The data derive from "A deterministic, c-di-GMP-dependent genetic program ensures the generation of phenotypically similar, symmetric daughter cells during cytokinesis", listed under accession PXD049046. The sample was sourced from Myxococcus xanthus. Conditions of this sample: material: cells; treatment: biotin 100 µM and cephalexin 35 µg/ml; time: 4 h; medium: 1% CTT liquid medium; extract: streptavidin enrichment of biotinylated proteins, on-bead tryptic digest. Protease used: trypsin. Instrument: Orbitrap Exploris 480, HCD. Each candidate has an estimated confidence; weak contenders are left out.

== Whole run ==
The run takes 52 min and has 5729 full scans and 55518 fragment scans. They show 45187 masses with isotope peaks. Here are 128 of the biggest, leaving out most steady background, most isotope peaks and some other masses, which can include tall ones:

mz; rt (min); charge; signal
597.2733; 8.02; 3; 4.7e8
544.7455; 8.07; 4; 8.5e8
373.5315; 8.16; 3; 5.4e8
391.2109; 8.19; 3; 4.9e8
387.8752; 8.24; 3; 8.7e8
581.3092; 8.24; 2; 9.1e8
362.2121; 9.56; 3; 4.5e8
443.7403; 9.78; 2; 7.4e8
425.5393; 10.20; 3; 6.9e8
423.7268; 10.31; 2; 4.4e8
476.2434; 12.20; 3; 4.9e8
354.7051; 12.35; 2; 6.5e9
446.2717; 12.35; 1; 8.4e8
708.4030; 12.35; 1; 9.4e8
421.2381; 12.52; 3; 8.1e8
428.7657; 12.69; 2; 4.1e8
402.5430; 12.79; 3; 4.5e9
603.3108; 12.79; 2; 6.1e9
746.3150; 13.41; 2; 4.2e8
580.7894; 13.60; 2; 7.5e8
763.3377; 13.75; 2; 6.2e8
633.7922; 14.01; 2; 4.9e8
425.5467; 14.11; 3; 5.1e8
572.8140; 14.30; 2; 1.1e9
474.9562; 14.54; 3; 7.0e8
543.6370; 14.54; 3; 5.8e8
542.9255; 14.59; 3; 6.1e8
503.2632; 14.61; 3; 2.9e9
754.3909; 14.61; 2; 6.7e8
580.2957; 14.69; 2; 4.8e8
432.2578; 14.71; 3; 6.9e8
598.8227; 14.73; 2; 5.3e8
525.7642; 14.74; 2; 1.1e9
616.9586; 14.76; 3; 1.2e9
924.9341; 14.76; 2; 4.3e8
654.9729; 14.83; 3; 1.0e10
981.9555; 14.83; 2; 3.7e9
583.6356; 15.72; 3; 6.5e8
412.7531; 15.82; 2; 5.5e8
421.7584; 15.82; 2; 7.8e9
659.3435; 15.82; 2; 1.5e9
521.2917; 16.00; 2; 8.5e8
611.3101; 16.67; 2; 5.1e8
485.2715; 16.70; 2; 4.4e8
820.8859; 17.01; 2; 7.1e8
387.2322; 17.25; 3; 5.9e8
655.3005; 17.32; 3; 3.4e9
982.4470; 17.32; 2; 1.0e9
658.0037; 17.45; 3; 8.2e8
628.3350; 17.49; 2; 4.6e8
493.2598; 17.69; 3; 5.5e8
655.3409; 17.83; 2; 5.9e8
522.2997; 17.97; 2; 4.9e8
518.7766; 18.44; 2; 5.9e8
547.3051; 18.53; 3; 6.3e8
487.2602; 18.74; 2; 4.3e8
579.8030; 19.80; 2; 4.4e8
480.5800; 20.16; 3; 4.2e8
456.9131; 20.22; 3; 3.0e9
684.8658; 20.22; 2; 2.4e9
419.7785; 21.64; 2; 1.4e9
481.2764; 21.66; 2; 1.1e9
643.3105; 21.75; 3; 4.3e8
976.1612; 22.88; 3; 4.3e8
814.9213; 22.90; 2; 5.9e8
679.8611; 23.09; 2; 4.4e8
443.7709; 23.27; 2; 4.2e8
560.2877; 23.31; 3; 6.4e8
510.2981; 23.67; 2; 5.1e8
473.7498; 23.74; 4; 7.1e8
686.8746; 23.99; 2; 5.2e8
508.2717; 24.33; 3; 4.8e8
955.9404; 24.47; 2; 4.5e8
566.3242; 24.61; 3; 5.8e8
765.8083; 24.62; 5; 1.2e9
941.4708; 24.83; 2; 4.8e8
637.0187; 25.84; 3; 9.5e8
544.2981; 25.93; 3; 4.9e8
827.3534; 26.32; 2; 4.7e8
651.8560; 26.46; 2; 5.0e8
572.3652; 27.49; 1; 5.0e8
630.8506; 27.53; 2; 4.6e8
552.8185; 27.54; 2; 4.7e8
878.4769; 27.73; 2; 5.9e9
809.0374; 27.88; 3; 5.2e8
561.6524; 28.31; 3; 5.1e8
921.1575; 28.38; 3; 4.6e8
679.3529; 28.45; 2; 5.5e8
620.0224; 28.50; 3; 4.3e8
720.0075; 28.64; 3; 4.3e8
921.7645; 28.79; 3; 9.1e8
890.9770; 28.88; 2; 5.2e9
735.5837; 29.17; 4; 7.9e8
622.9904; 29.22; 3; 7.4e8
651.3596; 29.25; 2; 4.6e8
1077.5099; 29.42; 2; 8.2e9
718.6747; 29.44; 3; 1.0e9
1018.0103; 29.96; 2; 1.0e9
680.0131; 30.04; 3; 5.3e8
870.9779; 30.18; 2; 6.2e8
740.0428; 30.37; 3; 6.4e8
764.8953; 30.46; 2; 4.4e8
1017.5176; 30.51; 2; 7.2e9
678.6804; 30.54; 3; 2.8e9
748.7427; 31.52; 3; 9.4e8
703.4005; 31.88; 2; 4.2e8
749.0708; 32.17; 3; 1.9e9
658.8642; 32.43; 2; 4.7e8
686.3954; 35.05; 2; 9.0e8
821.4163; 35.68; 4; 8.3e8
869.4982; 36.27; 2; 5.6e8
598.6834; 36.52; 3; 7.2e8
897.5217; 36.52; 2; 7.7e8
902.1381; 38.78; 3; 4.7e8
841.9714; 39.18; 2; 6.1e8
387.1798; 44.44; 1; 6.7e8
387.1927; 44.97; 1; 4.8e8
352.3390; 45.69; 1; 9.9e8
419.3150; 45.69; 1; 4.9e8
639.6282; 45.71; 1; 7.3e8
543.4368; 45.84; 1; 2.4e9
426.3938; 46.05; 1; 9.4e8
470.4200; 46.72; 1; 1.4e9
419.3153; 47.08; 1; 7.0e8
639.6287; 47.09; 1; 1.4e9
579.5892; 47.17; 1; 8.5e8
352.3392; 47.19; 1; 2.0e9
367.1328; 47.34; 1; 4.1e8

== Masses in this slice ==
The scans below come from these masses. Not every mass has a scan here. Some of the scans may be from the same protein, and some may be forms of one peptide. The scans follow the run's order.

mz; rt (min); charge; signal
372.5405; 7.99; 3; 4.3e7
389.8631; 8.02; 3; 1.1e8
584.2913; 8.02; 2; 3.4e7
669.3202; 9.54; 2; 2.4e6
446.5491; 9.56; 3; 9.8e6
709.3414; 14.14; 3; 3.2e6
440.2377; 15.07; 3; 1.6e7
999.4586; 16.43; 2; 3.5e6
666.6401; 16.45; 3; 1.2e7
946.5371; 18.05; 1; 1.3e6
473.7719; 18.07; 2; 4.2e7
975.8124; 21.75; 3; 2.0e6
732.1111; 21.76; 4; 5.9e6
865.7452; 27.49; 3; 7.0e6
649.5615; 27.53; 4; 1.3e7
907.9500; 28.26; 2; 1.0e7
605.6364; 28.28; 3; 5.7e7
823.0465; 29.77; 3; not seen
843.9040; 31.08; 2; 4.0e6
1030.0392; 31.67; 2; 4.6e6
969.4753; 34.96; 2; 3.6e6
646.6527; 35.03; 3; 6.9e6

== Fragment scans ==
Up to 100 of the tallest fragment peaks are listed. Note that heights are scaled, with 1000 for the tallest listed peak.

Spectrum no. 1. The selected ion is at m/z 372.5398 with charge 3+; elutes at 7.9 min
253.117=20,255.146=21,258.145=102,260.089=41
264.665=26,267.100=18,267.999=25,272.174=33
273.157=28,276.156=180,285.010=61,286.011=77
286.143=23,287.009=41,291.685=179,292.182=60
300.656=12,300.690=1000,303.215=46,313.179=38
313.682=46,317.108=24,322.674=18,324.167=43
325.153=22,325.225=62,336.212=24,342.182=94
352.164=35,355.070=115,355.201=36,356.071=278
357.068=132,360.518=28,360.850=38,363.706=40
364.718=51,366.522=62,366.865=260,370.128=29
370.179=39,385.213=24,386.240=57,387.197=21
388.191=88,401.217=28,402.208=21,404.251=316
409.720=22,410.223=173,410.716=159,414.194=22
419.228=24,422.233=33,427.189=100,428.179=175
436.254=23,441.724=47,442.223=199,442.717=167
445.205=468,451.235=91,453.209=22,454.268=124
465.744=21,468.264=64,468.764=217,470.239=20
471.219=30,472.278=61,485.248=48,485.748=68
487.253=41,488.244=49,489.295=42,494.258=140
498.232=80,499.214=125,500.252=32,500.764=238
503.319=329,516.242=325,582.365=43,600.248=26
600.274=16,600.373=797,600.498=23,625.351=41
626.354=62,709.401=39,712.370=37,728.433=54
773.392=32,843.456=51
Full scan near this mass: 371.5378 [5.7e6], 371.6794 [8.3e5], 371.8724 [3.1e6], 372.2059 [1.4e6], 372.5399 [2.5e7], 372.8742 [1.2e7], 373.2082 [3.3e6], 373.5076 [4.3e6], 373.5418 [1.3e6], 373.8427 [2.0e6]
Proposed sequence: KGSDGAPVKEK (0.99)
Ion assignments: y2 at 276.156 | y3 at 404.251 | y4 at 503.319 | y5 at 600.373 | y5^2 at 300.690 | y6^2 at 336.212 | y7 at 728.433 | y7^2 at 364.718 | y8 at 843.456 | y8^2 at 422.233 | y9^2 at 465.744 | y10^2 at 494.258 | b3 at 273.157 | b5 at 445.205 | b6 at 516.242 | b8 at 712.370 | b10^2 at 485.248 | y2-H2O at 258.145 | y3-H2O at 386.240 | y5-H2O at 582.365 | y5-H2O^2 at 291.685 | y5-NH3^2 at 292.182 | y10-NH3^2 at 485.748 | b3-H2O at 255.146 | b4-H2O at 370.179 | b5-H2O at 427.189 | b5-NH3 at 428.179 | b6-H2O at 498.232 | b6-NH3 at 499.214 | a6 at 488.244 | precursor-NH3^3 at 366.865 | internal GSD at 260.089 | internal GSDG at 317.108 | internal PVK at 325.225 | internal PVKE at 454.268

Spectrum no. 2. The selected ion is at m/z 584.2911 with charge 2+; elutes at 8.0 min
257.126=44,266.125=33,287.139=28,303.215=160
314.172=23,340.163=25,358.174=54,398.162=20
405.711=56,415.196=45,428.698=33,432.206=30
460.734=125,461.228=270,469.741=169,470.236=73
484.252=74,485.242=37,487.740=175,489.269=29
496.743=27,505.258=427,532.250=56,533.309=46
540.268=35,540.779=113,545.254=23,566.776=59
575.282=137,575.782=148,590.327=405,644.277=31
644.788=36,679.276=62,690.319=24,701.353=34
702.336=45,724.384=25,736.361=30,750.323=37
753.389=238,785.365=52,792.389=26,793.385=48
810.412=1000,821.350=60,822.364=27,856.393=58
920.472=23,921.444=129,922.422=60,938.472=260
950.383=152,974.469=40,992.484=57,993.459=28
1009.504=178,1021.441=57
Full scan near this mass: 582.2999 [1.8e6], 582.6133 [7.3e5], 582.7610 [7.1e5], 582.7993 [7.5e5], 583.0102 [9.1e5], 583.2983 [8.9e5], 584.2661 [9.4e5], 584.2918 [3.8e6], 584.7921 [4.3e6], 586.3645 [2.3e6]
Proposed sequence: SAAQGYGTEKR (0.99)
Ion assignments: y2 at 303.215 | y4 at 533.309 | y5 at 590.327 | y6 at 753.389 | y7 at 810.412 | y7^2 at 405.711 | y8 at 938.472 | y8^2 at 469.741 | y9 at 1009.504 | y9^2 at 505.258 | y10^2 at 540.779 | b4 at 358.174 | b5 at 415.196 | b10 at 993.459 | y6-NH3 at 736.361 | y7-NH3 at 793.385 | y8-H2O at 920.472 | y8-NH3 at 921.444 | y8-H2O^2 at 460.734 | y8-NH3^2 at 461.228 | y9-NH3 at 992.484 | y9-NH3^2 at 496.743 | b4-H2O at 340.163 | precursor-H2O^2 at 575.282 | precursor-NH3^2 at 575.782 | internal AQG at 257.126

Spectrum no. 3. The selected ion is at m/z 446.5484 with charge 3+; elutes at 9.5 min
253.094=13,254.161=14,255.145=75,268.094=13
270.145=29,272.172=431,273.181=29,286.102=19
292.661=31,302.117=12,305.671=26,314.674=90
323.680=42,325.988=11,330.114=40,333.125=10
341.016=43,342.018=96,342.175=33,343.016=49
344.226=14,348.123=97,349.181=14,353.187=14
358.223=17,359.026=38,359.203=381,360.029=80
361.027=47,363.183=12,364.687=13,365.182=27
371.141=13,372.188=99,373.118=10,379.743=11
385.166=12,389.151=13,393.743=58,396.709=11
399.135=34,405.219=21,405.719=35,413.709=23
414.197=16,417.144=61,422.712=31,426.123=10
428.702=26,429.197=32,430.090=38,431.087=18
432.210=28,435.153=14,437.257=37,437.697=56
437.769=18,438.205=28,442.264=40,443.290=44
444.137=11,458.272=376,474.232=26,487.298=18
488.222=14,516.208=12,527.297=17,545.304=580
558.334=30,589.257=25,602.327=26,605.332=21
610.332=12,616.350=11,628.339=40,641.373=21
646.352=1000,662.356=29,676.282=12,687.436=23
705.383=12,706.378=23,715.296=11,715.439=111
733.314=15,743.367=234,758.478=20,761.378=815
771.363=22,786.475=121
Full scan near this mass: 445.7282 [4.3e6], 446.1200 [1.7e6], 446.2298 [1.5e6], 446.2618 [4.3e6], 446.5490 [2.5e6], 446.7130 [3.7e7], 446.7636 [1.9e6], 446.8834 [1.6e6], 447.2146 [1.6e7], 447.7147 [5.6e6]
Proposed sequence: KIAEYGSDSDPR (0.85)
Ion assignments: y2 at 272.172 | y4 at 474.232 | y5 at 589.257 | y6 at 676.282 | y7 at 733.314 | b4 at 442.264 | b5 at 605.332 | b6 at 662.356 | y2-H2O at 254.161 | y2-NH3 at 255.145 | y7-H2O at 715.296
Further peaks fit a co-eluting peptide: MDTSVSPR [z=2] - b3 at 348.123 | y3 at 359.203 | b4 at 435.153 | y4 at 458.272 | y5 at 545.304 | y6 at 646.352 | y7 at 761.378

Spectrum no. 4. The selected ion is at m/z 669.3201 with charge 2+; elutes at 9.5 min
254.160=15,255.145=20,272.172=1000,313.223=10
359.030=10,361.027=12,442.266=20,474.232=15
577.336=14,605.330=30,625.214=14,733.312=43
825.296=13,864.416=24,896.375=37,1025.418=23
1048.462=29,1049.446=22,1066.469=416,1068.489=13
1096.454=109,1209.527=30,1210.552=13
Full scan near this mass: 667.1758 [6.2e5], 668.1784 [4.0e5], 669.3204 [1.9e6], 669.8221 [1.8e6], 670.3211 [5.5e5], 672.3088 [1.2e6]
The same neutral mass as scan 3, at another charge and at about the same time. Shared peaks include scan 3's b4, b5, y2, y4 and y7.
Proposed sequence: KIAEYGSDSDPR (0.99)
Ion assignments: y2 at 272.172 | y4 at 474.232 | y7 at 733.312 | y8 at 896.375 | y9 at 1025.418 | y10 at 1096.454 | b3 at 313.223 | b4 at 442.266 | b5 at 605.330 | b8 at 864.416 | b10 at 1066.469 | y2-H2O at 254.160 | y2-NH3 at 255.145 | b10-H2O at 1048.462 | b10-NH3 at 1049.446 | a5 at 577.336

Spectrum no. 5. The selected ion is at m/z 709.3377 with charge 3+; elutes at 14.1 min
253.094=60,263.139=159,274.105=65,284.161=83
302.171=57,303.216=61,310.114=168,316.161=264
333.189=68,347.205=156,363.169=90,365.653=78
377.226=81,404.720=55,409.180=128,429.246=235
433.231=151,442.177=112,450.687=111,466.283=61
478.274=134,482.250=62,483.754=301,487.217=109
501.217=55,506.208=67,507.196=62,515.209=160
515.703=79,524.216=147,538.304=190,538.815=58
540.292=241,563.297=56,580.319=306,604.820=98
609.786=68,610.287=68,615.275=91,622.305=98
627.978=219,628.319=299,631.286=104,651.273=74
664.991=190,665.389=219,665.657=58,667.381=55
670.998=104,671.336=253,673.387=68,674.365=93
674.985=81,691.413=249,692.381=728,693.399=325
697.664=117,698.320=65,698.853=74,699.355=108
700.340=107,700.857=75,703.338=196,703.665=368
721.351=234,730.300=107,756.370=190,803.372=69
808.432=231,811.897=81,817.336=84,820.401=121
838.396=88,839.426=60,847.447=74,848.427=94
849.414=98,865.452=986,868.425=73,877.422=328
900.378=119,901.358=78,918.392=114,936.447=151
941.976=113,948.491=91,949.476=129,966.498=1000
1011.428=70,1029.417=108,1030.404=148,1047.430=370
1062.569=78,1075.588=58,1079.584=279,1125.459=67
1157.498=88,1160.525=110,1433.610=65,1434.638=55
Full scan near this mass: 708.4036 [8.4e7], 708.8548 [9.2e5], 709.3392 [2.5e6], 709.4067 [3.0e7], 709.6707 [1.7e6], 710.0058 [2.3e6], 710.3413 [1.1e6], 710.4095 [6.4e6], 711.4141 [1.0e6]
Proposed sequence: DEKNQDSTELTGDINYRK (0.99)
Ion assignments: y2 at 303.216 | y3 at 466.283 | y4 at 580.319 | y5 at 693.399 | y5^2 at 347.205 | y6 at 808.432 | y6^2 at 404.720 | y7 at 865.452 | y7^2 at 433.231 | y8 at 966.498 | y8^2 at 483.754 | y9 at 1079.584 | y9^2 at 540.292 | y10^2 at 604.820 | y12^2 at 698.853 | y13^2 at 756.370 | y14^2 at 820.401 | y15^2 at 877.422 | y16^3 at 627.978 | y17^3 at 670.998 | b4 at 487.217 | b5 at 615.275 | b6 at 730.300 | b6^2 at 365.653 | b7 at 817.336 | b8 at 918.392 | b9 at 1047.430 | b9^2 at 524.216 | b10 at 1160.525 | b11^2 at 631.286 | b13 at 1433.610 | y4-NH3 at 563.297 | y7-H2O at 847.447 | y7-NH3 at 848.427 | y8-H2O at 948.491 | y8-NH3 at 949.476 | y9-NH3 at 1062.569 | y14-NH3^2 at 811.897 | y15-H2O^2 at 868.425 | b8-H2O at 900.378 | b8-NH3 at 901.358 | b8-H2O^2 at 450.687 | b9-H2O at 1029.417 | b9-NH3 at 1030.404 | b9-H2O^2 at 515.209 | b9-NH3^2 at 515.703 | b12-NH3^2 at 651.273 | precursor-H2O^3 at 703.338 | precursor-NH3^3 at 703.665 | internal TGD at 274.105 | y12^2+i at 699.355

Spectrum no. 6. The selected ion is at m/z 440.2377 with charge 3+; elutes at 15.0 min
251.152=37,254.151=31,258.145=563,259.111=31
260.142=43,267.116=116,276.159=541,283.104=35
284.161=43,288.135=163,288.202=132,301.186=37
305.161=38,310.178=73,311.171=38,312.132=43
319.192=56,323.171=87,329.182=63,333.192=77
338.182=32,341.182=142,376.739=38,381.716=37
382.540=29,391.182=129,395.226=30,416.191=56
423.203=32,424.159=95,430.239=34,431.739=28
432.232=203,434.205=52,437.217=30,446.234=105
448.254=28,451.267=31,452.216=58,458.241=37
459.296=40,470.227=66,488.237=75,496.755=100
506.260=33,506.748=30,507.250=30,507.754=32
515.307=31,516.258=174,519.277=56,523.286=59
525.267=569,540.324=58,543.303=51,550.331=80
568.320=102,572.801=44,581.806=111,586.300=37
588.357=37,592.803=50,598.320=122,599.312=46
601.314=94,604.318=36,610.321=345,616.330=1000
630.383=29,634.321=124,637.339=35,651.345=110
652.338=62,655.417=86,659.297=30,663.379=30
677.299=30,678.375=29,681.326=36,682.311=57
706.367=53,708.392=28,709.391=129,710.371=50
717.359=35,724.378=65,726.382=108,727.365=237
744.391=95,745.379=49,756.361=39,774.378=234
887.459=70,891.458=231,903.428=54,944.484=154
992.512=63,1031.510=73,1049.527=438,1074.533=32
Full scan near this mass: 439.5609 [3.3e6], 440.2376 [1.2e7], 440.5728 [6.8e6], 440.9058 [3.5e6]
Proposed sequence: VGIGTFQPKDEK (0.99)
Ion assignments: y3 at 391.182 | y4 at 519.277 | y4^2 at 260.142 | y5 at 616.330 | y6 at 744.391 | y7 at 891.458 | y7^2 at 446.234 | y8 at 992.512 | y8^2 at 496.755 | y9 at 1049.527 | y9^2 at 525.267 | y10^2 at 581.806 | y11^2 at 610.321 | y2-H2O at 258.145 | y5-H2O at 598.320 | y6-H2O at 726.382 | y6-NH3 at 727.365 | y9-H2O at 1031.510 | y9-H2O^2 at 516.258 | y10-H2O^2 at 572.801 | y11-H2O^2 at 601.314 | internal GIGT at 329.182 | internal PKD at 341.182 | internal GTFQ at 434.205 | internal PKDE at 470.227

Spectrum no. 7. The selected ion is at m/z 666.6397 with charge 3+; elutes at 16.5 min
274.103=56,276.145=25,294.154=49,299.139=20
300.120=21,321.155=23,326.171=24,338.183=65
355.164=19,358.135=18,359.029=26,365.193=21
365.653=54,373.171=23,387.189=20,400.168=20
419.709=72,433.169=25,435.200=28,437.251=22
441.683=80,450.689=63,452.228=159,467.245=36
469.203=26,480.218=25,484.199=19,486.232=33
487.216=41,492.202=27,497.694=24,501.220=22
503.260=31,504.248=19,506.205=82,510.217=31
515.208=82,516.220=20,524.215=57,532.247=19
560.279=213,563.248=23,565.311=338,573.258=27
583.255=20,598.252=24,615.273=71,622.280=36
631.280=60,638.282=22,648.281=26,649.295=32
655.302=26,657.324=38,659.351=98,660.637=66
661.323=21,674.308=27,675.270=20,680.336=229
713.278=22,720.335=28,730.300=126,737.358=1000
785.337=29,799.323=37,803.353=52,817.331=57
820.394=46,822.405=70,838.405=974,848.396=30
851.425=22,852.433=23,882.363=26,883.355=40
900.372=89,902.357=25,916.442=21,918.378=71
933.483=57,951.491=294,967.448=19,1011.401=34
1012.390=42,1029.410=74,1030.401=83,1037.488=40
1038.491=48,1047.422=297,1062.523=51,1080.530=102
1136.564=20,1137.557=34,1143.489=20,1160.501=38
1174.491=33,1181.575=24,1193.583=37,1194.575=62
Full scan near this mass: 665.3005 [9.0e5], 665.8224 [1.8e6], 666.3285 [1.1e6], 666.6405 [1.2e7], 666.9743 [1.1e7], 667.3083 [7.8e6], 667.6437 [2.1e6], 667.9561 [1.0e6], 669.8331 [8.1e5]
Against scan 5, this peptide measures about 128.09 Da lighter. Shared peaks include that scan's b6, b6^2, b7, b8, b9, b9^2, b10 and b11^2. Shifted by that mass: scan 5's y3 to 338.183 (y2 here), y4 to 452.228 (y3 here), y5 to 565.311 (y4 here), y6 to 680.336 (y5 here), y7 to 737.358 (y6 here).
Proposed sequence: DEKNQDSTELTGDINYR (0.99)
Ion assignments: y2 at 338.183 | y3 at 452.228 | y4 at 565.311 | y5 at 680.336 | y6 at 737.358 | y7 at 838.405 | y7^2 at 419.709 | y8 at 951.491 | y9 at 1080.530 | y10 at 1181.575 | b3 at 373.171 | b4 at 487.216 | b5 at 615.273 | b6 at 730.300 | b6^2 at 365.653 | b7 at 817.331 | b8 at 918.378 | b9 at 1047.422 | b9^2 at 524.215 | b10 at 1160.501 | b11^2 at 631.280 | y2-NH3 at 321.155 | y3-NH3 at 435.200 | y6-NH3 at 720.335 | y7-H2O at 820.394 | y8-H2O at 933.483 | y8-H2O^2 at 467.245 | y9-H2O at 1062.523 | b3-H2O at 355.164 | b4-H2O at 469.203 | b5-NH3 at 598.252 | b5-H2O^2 at 299.139 | b6-NH3 at 713.278 | b7-H2O at 799.323 | b7-H2O^2 at 400.168 | b8-H2O at 900.372 | b8-H2O^2 at 450.689 | b9-H2O at 1029.410 | b9-NH3 at 1030.401 | b9-H2O^2 at 515.208 | b10-NH3 at 1143.489 | b11-H2O^2 at 622.280 | precursor-H2O^3 at 660.637 | internal TGD at 274.103 | internal NQD at 358.135 | internal LTGD at 387.189 | internal KNQD at 486.232
Further peaks fit a co-eluting peptide: HGVADADIDVYR [z=2] - b3 at 294.154 | b4 at 365.193 | y3 at 437.251 | b5 at 480.218 | y7 at 851.425 | y9 at 1037.488 | y10 at 1136.564 | y11 at 1193.583

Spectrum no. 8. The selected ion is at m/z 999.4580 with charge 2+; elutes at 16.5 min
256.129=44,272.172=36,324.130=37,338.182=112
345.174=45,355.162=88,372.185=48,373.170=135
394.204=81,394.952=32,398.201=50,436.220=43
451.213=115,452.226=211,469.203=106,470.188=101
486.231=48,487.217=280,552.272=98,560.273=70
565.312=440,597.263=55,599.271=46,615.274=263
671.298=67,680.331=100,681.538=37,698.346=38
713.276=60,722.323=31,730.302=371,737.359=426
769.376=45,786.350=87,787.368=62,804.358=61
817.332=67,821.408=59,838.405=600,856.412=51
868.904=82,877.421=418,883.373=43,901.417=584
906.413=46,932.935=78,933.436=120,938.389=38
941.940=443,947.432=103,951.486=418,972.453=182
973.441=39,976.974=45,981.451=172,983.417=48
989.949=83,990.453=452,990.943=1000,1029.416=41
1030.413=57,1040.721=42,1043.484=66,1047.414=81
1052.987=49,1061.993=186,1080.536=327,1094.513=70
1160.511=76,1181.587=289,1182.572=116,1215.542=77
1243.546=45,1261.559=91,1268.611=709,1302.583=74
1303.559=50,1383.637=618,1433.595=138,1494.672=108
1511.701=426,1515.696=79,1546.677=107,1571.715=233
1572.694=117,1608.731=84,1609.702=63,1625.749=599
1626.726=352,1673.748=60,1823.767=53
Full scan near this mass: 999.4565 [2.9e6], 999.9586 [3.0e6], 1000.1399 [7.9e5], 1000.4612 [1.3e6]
The same neutral mass as scan 7, in a different charge state and at about the same time. Shared peaks include scan 7's y3, y4, y5, y6, y7, y8, y9 and y10.
Proposed sequence: DEKNQDSTELTGDINYR (0.99)
Ion assignments: y2 at 338.182 | y3 at 452.226 | y4 at 565.312 | y5 at 680.331 | y6 at 737.359 | y7 at 838.405 | y8 at 951.486 | y9 at 1080.536 | y10 at 1181.587 | y11 at 1268.611 | y12 at 1383.637 | y13 at 1511.701 | y14 at 1625.749 | y15^2 at 877.421 | y16^2 at 941.940 | b3 at 373.170 | b4 at 487.217 | b5 at 615.274 | b6 at 730.302 | b7 at 817.332 | b9 at 1047.414 | b10 at 1160.511 | b11 at 1261.559 | b13 at 1433.595 | b14 at 1546.677 | b16 at 1823.767 | y13-NH3 at 1494.672 | y14-NH3 at 1608.731 | y14-H2O^2 at 804.358 | y15-NH3^2 at 868.904 | y16-H2O^2 at 932.935 | y16-NH3^2 at 933.436 | b3-H2O at 355.162 | b4-H2O at 469.203 | b4-NH3 at 470.188 | b5-H2O at 597.263 | b6-NH3 at 713.276 | b9-H2O at 1029.416 | b9-NH3 at 1030.413 | b11-H2O at 1243.546 | a3 at 345.174 | precursor-H2O^2 at 990.453 | precursor-NH3^2 at 990.943 | internal EKN at 372.185 | internal KNQD at 486.231

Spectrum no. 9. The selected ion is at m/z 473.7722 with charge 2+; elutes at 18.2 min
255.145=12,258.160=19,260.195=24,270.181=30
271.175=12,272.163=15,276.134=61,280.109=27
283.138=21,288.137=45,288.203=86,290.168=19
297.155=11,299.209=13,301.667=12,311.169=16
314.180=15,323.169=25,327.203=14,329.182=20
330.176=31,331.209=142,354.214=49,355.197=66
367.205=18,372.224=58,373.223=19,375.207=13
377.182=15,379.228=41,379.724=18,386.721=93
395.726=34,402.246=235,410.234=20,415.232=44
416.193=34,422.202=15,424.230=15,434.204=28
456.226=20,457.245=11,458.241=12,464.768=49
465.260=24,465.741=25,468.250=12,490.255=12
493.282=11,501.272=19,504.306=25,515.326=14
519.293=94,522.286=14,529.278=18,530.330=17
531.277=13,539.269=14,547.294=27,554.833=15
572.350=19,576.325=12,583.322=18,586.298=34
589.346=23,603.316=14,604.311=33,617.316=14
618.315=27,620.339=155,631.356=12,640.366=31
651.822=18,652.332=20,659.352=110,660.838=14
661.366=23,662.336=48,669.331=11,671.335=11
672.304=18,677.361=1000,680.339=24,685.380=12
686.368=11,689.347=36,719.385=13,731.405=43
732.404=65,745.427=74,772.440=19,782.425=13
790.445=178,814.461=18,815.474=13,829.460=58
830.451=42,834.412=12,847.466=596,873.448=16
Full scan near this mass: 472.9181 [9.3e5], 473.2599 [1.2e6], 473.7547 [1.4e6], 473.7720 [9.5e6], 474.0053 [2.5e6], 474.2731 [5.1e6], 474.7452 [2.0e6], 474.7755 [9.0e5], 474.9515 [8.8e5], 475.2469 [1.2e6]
Relative to scan 6, the neutral mass is about 372.16 Da lighter. Moved by the same mass, divided by the ion's charge: that scan's y6 to 372.224 (y3 here), y7 to 519.293 (y4 here), y8 to 620.339 (y5 here), y9 to 677.361 (y6 here), y10^2 to 395.726 (y7^2 here).
Proposed sequence: VGIGTFQPK (0.99)
Ion assignments: y3 at 372.224 | y4 at 519.293 | y5 at 620.339 | y6 at 677.361 | y7 at 790.445 | y7^2 at 395.726 | y8 at 847.466 | b3 at 270.181 | b4 at 327.203 | y3-H2O at 354.214 | y3-NH3 at 355.197 | y5-NH3 at 603.316 | y5-H2O^2 at 301.667 | y6-H2O at 659.352 | y6-H2O^2 at 330.176 | y7-H2O at 772.440 | y7-H2O^2 at 386.721 | y8-H2O at 829.460 | y8-H2O^2 at 415.232 | b8-H2O at 782.425 | a4 at 299.209 | precursor-H2O^2 at 464.768 | precursor-NH3^2 at 465.260 | internal FQ at 276.134 | internal GIGT at 329.182 | internal TFQ at 377.182 | internal GTFQ at 434.204

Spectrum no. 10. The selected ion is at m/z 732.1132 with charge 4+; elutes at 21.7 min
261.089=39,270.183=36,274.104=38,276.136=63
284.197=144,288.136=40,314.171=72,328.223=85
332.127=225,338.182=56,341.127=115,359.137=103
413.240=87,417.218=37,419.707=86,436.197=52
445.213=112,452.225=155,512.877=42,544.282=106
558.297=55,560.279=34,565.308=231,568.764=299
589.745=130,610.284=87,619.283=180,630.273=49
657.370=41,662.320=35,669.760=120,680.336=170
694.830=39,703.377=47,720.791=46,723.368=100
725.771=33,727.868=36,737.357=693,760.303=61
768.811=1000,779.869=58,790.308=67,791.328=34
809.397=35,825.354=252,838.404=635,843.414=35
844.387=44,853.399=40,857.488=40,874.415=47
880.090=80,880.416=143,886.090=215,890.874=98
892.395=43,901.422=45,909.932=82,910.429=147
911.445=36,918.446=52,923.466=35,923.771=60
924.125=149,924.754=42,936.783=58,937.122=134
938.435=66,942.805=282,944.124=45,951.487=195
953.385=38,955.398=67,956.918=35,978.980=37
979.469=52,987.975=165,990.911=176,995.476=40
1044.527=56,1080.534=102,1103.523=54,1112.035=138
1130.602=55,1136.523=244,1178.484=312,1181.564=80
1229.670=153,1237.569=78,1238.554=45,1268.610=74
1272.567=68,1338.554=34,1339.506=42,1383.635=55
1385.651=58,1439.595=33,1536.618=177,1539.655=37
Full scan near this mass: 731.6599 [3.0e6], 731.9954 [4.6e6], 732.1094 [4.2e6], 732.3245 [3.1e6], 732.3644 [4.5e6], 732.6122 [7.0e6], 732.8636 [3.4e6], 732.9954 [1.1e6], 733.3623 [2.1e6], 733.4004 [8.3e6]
Against scan 8, the neutral mass is about 927.52 Da heavier. Shared peaks include scan 8's y5, y6, y7, y8, y9, y10, y11 and y12.
Proposed sequence: VGIGTFQPKDEKNQDSTELTGDINYR (0.99)
Ion assignments: y2 at 338.182 | y3 at 452.225 | y4 at 565.308 | y5 at 680.336 | y6 at 737.357 | y7 at 838.404 | y7^2 at 419.707 | y8 at 951.487 | y9 at 1080.534 | y10 at 1181.564 | y11 at 1268.610 | y12 at 1383.635 | y19^2 at 1112.035 | y23^3 at 886.090 | y24^3 at 923.771 | b3 at 270.183 | b7 at 703.377 | b18^2 at 987.975 | b19^2 at 1044.527 | y5-H2O at 662.320 | y19-NH3^2 at 1103.523 | b18-H2O^2 at 978.980 | b18-NH3^2 at 979.469 | internal TGD at 274.104
Further peaks fit a co-eluting peptide: VLAEMLPTC(+57.02)PQYC(+57.02)GHC(+57.02)TR [z=3] - b3 at 284.197 | b4 at 413.240 | y3 at 436.197 | b5 at 544.282 | y5 at 630.273 | y6 at 790.308 | y9 at 1178.484 | y12 at 1536.618

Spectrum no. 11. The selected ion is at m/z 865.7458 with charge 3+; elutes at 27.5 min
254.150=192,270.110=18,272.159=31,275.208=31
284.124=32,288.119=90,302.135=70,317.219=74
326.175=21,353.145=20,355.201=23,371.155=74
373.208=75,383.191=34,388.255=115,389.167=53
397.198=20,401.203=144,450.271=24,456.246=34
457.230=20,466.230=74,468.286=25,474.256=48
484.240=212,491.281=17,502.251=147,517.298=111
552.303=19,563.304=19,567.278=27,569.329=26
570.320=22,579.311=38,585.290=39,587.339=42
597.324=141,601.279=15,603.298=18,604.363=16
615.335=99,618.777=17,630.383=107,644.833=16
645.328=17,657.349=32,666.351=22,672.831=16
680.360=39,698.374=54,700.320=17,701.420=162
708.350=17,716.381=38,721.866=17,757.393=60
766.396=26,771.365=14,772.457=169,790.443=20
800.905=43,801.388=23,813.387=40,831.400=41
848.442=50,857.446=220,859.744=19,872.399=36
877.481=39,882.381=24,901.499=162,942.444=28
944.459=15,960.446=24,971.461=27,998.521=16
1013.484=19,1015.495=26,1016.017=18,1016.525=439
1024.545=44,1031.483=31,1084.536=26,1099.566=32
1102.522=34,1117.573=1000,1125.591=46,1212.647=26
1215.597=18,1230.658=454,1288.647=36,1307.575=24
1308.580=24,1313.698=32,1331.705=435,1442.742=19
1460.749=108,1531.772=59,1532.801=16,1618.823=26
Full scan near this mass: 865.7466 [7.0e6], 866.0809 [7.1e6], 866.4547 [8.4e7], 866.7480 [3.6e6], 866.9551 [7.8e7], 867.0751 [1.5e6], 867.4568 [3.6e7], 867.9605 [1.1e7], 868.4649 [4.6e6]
Proposed sequence: GTEDYSKTPEGAAYTFSWLTDKK (0.90)
Ion assignments: y2 at 275.208 | y4 at 491.281 | y5 at 604.363 | y6 at 790.443 | y7 at 877.481 | y8 at 1024.545 | y9 at 1125.591 | y9^2 at 563.304 | y10 at 1288.647 | y10^2 at 644.833 | y11^2 at 680.360 | b3 at 288.119 | b8 at 882.381 | b12^2 at 618.777 | b13 at 1307.575 | y3-NH3 at 373.208 | y4-NH3 at 474.256 | y5-NH3 at 587.339 | b3-H2O at 270.110 | precursor-H2O^3 at 859.744 | b13+i at 1308.580
Further peaks fit a co-eluting peptide: LSAETLTDEAALEAAVK [z=2] - b3 at 272.159 | y3 at 317.219 | y4 at 388.255 | b4 at 401.203 | b5 at 502.251 | y5 at 517.298 | b6 at 615.335 | y6 at 630.383 | y7 at 701.420 | b7 at 716.381 | y8 at 772.457 | y9 at 901.499 | b9 at 960.446 | y10 at 1016.525 | b10 at 1031.483 | b11 at 1102.522 | y11 at 1117.573 | y12 at 1230.658 | y13 at 1331.705 | y14 at 1460.749 | y16 at 1618.823

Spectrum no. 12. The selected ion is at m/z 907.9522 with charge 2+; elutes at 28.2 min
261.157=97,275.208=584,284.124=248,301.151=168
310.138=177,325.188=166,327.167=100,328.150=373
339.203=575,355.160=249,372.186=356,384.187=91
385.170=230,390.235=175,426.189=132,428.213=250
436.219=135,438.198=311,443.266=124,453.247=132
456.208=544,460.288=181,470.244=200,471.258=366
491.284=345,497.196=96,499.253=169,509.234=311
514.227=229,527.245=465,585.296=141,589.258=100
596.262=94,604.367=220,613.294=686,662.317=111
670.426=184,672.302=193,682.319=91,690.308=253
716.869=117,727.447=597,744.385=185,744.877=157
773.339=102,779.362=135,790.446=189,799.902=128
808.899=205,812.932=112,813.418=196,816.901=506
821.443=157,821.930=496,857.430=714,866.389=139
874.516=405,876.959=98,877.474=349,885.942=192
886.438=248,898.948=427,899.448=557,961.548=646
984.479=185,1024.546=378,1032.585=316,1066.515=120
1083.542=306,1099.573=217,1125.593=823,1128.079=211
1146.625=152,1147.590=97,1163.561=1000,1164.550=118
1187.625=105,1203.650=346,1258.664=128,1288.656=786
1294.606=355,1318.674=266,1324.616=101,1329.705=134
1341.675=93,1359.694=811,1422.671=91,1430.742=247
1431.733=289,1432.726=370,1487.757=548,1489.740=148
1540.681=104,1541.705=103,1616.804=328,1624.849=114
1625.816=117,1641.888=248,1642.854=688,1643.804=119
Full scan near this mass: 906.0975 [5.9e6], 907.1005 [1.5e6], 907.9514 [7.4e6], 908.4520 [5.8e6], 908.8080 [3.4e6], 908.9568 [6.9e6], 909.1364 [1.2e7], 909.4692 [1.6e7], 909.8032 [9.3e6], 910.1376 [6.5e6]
Compared with scan 11, this peptide measures about 780.33 Da lighter. Shared peaks include scan 11's y2, y4, y5, y6, y7, y8, y9 and y10. Moved by the same mass: scan 11's b13 to 527.245 (b6 here).
Proposed sequence: TPEGAAYTFSWLTDKK (0.99)
Ion assignments: y2 at 275.208 | y3 at 390.235 | y4 at 491.284 | y5 at 604.367 | y6 at 790.446 | y7 at 877.474 | y8 at 1024.546 | y9 at 1125.593 | y10 at 1288.656 | y11 at 1359.694 | y12 at 1430.742 | y13 at 1487.757 | y13^2 at 744.385 | y14 at 1616.804 | y14^2 at 808.899 | y15^2 at 857.430 | b3 at 328.150 | b4 at 385.170 | b5 at 456.208 | b6 at 527.245 | b7 at 690.308 | b12 at 1324.616 | b14 at 1540.681 | y11-H2O at 1341.675 | y14-H2O^2 at 799.902 | b3-H2O at 310.138 | b5-H2O at 438.198 | b6-H2O at 509.234 | b7-H2O at 672.302 | b8-H2O at 773.339 | a5 at 428.213 | a6 at 499.253 | a7 at 662.317 | precursor-H2O^2 at 898.948 | precursor-NH3^2 at 899.448 | internal PEG at 284.124 | internal PEGA at 355.160 | internal PEGAAY at 589.258

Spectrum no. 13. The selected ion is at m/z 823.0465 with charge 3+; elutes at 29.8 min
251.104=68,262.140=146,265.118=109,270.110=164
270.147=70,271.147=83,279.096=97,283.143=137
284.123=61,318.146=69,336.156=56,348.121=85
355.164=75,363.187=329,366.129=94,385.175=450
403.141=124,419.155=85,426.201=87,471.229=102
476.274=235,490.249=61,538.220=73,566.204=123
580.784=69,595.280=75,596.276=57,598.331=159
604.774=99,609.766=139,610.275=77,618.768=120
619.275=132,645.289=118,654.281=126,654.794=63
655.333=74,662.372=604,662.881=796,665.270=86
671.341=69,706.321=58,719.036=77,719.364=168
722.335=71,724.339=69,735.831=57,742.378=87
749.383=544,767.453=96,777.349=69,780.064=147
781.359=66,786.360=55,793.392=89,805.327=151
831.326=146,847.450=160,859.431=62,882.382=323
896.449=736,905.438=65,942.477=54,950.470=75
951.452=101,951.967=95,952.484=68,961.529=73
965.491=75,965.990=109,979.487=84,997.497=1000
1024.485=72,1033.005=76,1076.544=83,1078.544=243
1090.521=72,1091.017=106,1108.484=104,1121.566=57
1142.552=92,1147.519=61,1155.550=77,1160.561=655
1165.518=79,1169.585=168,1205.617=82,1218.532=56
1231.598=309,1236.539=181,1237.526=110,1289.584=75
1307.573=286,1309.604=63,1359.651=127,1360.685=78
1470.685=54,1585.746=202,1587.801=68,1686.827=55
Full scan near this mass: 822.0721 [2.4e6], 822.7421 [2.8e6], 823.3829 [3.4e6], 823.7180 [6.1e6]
Compared with scan 11, the neutral mass is about 128.10 Da lighter. Shared peaks include scan 11's b8, b12^2 and b13. Moved by the same mass: scan 11's y4 to 363.187 (y3 here), y5 to 476.274 (y4 here), y7 to 749.383 (y6 here), y8 to 896.449 (y7 here), y9 to 997.497 (y8 here).
Proposed sequence: GTEDYSKTPEGAAYTFSWLTDK (0.99)
Ion assignments: y2 at 262.140 | y3 at 363.187 | y4 at 476.274 | y6 at 749.383 | y7 at 896.449 | y8 at 997.497 | y9 at 1160.561 | y9^2 at 580.784 | y10 at 1231.598 | y12 at 1359.651 | y14 at 1585.746 | y14^2 at 793.392 | y15 at 1686.827 | y17^2 at 951.452 | y18^2 at 1033.005 | y19^2 at 1090.521 | b4 at 403.141 | b5 at 566.204 | b8 at 882.382 | b10 at 1108.484 | b11 at 1165.518 | b12 at 1236.539 | b12^2 at 618.768 | b13 at 1307.573 | b13^2 at 654.281 | b14^2 at 735.831 | b15^2 at 786.360 | y8-H2O at 979.487 | y8-H2O^2 at 490.249 | y9-H2O at 1142.552 | y12-H2O^2 at 671.341 | y13-H2O at 1470.685 | y17-H2O^2 at 942.477 | y18-NH3^2 at 1024.485 | b3-H2O at 270.110 | b12-H2O at 1218.532 | b12-H2O^2 at 609.766 | b13-H2O at 1289.584 | b13-H2O^2 at 645.289 | b15-H2O^2 at 777.349 | internal YS at 251.104 | internal YT at 265.118 | internal DY at 279.096 | internal PEG at 284.123 | internal AYT-H2O at 318.146 | internal AYT at 336.156 | internal DYS-H2O at 348.121 | internal DYS at 366.129 | internal PEGAA at 426.201 | y19^2+i at 1091.017

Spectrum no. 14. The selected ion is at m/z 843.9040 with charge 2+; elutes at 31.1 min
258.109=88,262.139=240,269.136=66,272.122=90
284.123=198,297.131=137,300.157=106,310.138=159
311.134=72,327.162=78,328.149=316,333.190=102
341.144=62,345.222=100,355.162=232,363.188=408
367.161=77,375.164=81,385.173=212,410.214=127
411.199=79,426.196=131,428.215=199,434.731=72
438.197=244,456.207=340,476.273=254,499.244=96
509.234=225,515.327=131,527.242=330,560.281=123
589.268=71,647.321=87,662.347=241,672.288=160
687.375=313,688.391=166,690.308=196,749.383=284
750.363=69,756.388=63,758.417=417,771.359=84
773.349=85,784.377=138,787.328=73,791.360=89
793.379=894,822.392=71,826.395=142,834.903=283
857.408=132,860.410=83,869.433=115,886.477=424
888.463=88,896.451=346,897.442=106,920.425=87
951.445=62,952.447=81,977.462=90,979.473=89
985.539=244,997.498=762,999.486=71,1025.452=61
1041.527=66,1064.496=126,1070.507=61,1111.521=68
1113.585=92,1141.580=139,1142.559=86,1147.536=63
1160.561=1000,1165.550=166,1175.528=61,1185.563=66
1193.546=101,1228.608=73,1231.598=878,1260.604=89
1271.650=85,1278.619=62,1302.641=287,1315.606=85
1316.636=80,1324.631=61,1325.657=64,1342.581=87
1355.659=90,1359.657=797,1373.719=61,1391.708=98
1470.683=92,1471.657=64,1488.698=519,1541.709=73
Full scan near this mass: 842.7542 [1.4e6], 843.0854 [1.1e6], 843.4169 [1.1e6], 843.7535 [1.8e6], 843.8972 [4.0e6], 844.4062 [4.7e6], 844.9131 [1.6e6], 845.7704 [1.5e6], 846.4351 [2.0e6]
Compared with scan 12, the neutral mass is about 128.10 Da lighter. Recurring here: scan 12's b3, b4, b5, b6, b7 and b12. Moved by the same mass: that scan's y3 to 262.139 (y2 here), y4 to 363.188 (y3 here), y5 to 476.273 (y4 here), y6 to 662.347 (y5 here), y7 to 749.383 (y6 here).
Proposed sequence: TPEGAAYTFSWLTDK (0.99)
Ion assignments: y2 at 262.139 | y3 at 363.188 | y4 at 476.273 | y5 at 662.347 | y6 at 749.383 | y7 at 896.451 | y8 at 997.498 | y8^2 at 499.244 | y9 at 1160.561 | y10 at 1231.598 | y11 at 1302.641 | y12 at 1359.657 | y13 at 1488.698 | y14^2 at 793.379 | b3 at 328.149 | b4 at 385.173 | b5 at 456.207 | b6 at 527.242 | b7 at 690.308 | b8 at 791.360 | b10 at 1025.452 | b12 at 1324.631 | y8-H2O at 979.473 | y9-H2O at 1142.559 | y13-H2O at 1470.683 | y13-NH3 at 1471.657 | y14-H2O^2 at 784.377 | b3-H2O at 310.138 | b4-H2O at 367.161 | b5-H2O at 438.197 | b6-H2O at 509.234 | b7-H2O at 672.288 | b8-H2O at 773.349 | b9-H2O at 920.425 | a3 at 300.157 | a5 at 428.215 | precursor-H2O^2 at 834.903 | internal EGA at 258.109 | internal PEG at 284.123 | internal PEGA at 355.162 | internal PEGAA at 426.196

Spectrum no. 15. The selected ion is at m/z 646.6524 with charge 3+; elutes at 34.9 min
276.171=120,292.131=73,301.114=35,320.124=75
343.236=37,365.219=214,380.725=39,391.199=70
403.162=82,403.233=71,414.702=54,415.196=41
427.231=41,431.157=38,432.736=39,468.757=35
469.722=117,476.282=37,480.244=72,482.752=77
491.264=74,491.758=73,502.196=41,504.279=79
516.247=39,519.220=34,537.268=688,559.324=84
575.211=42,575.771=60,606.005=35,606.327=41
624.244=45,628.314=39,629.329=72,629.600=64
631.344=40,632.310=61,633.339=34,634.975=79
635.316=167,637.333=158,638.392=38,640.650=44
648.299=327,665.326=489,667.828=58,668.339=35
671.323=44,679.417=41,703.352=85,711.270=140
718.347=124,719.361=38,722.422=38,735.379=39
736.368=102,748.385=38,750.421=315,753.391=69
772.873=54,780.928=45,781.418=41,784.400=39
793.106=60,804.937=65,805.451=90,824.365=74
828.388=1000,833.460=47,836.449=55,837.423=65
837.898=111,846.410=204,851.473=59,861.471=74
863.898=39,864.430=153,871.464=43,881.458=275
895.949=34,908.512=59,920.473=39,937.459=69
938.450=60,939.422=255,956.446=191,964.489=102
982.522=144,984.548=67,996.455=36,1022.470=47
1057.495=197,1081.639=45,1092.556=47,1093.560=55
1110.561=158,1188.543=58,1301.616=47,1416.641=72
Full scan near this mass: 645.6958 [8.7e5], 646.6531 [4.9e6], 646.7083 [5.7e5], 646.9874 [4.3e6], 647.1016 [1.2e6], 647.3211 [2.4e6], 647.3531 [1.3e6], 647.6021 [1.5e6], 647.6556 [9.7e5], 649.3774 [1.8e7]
Proposed sequence: FVFKDLMTQYQGDFAK (0.99)
Ion assignments: y3 at 365.219 | y4 at 480.244 | y5 at 537.268 | y6 at 665.326 | y7 at 828.388 | y7^2 at 414.702 | y8 at 956.446 | y9 at 1057.495 | y10 at 1188.543 | y11 at 1301.616 | y12 at 1416.641 | y13^2 at 772.873 | y14^2 at 846.410 | y15^2 at 895.949 | b5 at 637.333 | b6 at 750.421 | b7 at 881.458 | b8^2 at 491.758 | b9 at 1110.561 | y6-NH3 at 648.299 | y8-H2O at 938.450 | y8-NH3 at 939.422 | y8-H2O^2 at 469.722 | y14-NH3^2 at 837.898 | b7-NH3 at 864.430 | b8-H2O at 964.489 | b8-H2O^2 at 482.752 | b9-H2O at 1092.556 | b10-H2O^2 at 628.314 | a6 at 722.422 | precursor-H2O^3 at 640.650 | internal FK at 276.171 | internal QY at 292.131 | internal QGD at 301.114 | internal GDF at 320.124 | internal FKD at 391.199 | internal FKDL at 504.279 | b9-H2O+i at 1093.560

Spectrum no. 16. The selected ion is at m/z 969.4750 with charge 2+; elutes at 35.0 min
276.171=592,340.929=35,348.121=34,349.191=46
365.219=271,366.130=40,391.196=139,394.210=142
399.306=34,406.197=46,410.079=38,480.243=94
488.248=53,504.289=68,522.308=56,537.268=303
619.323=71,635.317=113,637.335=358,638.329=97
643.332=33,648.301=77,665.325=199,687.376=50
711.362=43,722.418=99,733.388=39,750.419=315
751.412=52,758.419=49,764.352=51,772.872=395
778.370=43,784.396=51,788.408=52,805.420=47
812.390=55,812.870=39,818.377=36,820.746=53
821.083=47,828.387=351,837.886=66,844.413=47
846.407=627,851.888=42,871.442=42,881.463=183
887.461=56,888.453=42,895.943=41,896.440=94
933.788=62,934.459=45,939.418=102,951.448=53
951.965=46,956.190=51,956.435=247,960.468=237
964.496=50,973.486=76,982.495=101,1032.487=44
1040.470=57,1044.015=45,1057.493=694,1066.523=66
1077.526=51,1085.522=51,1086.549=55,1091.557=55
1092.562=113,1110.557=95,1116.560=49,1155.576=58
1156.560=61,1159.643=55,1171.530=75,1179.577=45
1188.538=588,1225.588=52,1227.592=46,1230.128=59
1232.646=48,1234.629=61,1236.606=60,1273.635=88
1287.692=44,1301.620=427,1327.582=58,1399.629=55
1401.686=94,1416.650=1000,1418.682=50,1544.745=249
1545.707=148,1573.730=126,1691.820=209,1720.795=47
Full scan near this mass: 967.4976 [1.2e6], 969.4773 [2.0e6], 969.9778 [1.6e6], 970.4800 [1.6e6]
Same neutral mass as scan 15, at another charge and at about the same time. Shared peaks include that scan's y8, y9, y10, y11, y12, y13^2, y14^2 and y15^2.
Proposed sequence: FVFKDLMTQYQGDFAK (0.99)
Ion assignments: y3 at 365.219 | y4 at 480.243 | y5 at 537.268 | y6 at 665.325 | y7 at 828.387 | y8 at 956.435 | y9 at 1057.493 | y10 at 1188.538 | y11 at 1301.620 | y12 at 1416.650 | y13 at 1544.745 | y13^2 at 772.872 | y14 at 1691.820 | y14^2 at 846.407 | y15^2 at 895.943 | b3 at 394.210 | b4 at 522.308 | b5 at 637.335 | b6 at 750.419 | b7 at 881.463 | b8 at 982.495 | b9 at 1110.557 | b10 at 1273.635 | b11 at 1401.686 | b13 at 1573.730 | b14 at 1720.795 | y6-NH3 at 648.301 | y8-NH3 at 939.418 | y9-NH3 at 1040.470 | y12-NH3 at 1399.629 | y13-NH3^2 at 764.352 | y14-NH3^2 at 837.886 | b4-H2O at 504.289 | b5-H2O at 619.323 | b6-NH3 at 733.388 | b8-H2O at 964.496 | b9-H2O at 1092.562 | b13-H2O^2 at 778.370 | b14-H2O^2 at 851.888 | precursor-H2O^2 at 960.468 | internal FK at 276.171 | internal FKD at 391.196

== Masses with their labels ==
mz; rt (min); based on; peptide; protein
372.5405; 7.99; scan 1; KGSDGAPVKEK; prkA
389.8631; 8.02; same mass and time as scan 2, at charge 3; SAAQGYGTEKR; prkA
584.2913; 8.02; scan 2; SAAQGYGTEKR; prkA
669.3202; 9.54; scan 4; KIAEYGSDSDPR; prkA
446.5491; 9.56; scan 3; KIAEYGSDSDPR; prkA
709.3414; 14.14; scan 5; DEKNQDSTELTGDINYRK; prkA
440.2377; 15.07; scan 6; VGIGTFQPKDEK; prkA
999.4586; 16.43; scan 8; DEKNQDSTELTGDINYR; prkA
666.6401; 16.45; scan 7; DEKNQDSTELTGDINYR; prkA
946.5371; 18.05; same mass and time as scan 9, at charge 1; VGIGTFQPK; prkA
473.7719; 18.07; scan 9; VGIGTFQPK; prkA
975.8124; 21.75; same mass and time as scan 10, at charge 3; VGIGTFQPKDEKNQDSTELTGDINYR; prkA
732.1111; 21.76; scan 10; VGIGTFQPKDEKNQDSTELTGDINYR; prkA
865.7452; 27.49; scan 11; GTEDYSKTPEGAAYTFSWLTDKK; prkA
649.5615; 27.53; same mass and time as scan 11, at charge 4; GTEDYSKTPEGAAYTFSWLTDKK; prkA
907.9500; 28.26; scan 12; TPEGAAYTFSWLTDKK; prkA
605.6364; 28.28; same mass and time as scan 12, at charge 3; TPEGAAYTFSWLTDKK; prkA
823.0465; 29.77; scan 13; GTEDYSKTPEGAAYTFSWLTDK; prkA
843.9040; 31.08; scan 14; TPEGAAYTFSWLTDK; prkA
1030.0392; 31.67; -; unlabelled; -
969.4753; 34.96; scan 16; FVFKDLMTQYQGDFAK; prkA
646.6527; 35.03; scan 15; FVFKDLMTQYQGDFAK; prkA

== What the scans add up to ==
- Scans 1, 2, 3, 4, 5, 6, 7, 8, 9, 10, 11, 12, 13, 14, 15 and 16: 13 peptides of PrkA protein (prkA, Q1D060). These scans cover residues 104-114, 136-168, 214-229 and 247-284 of its 687 residues.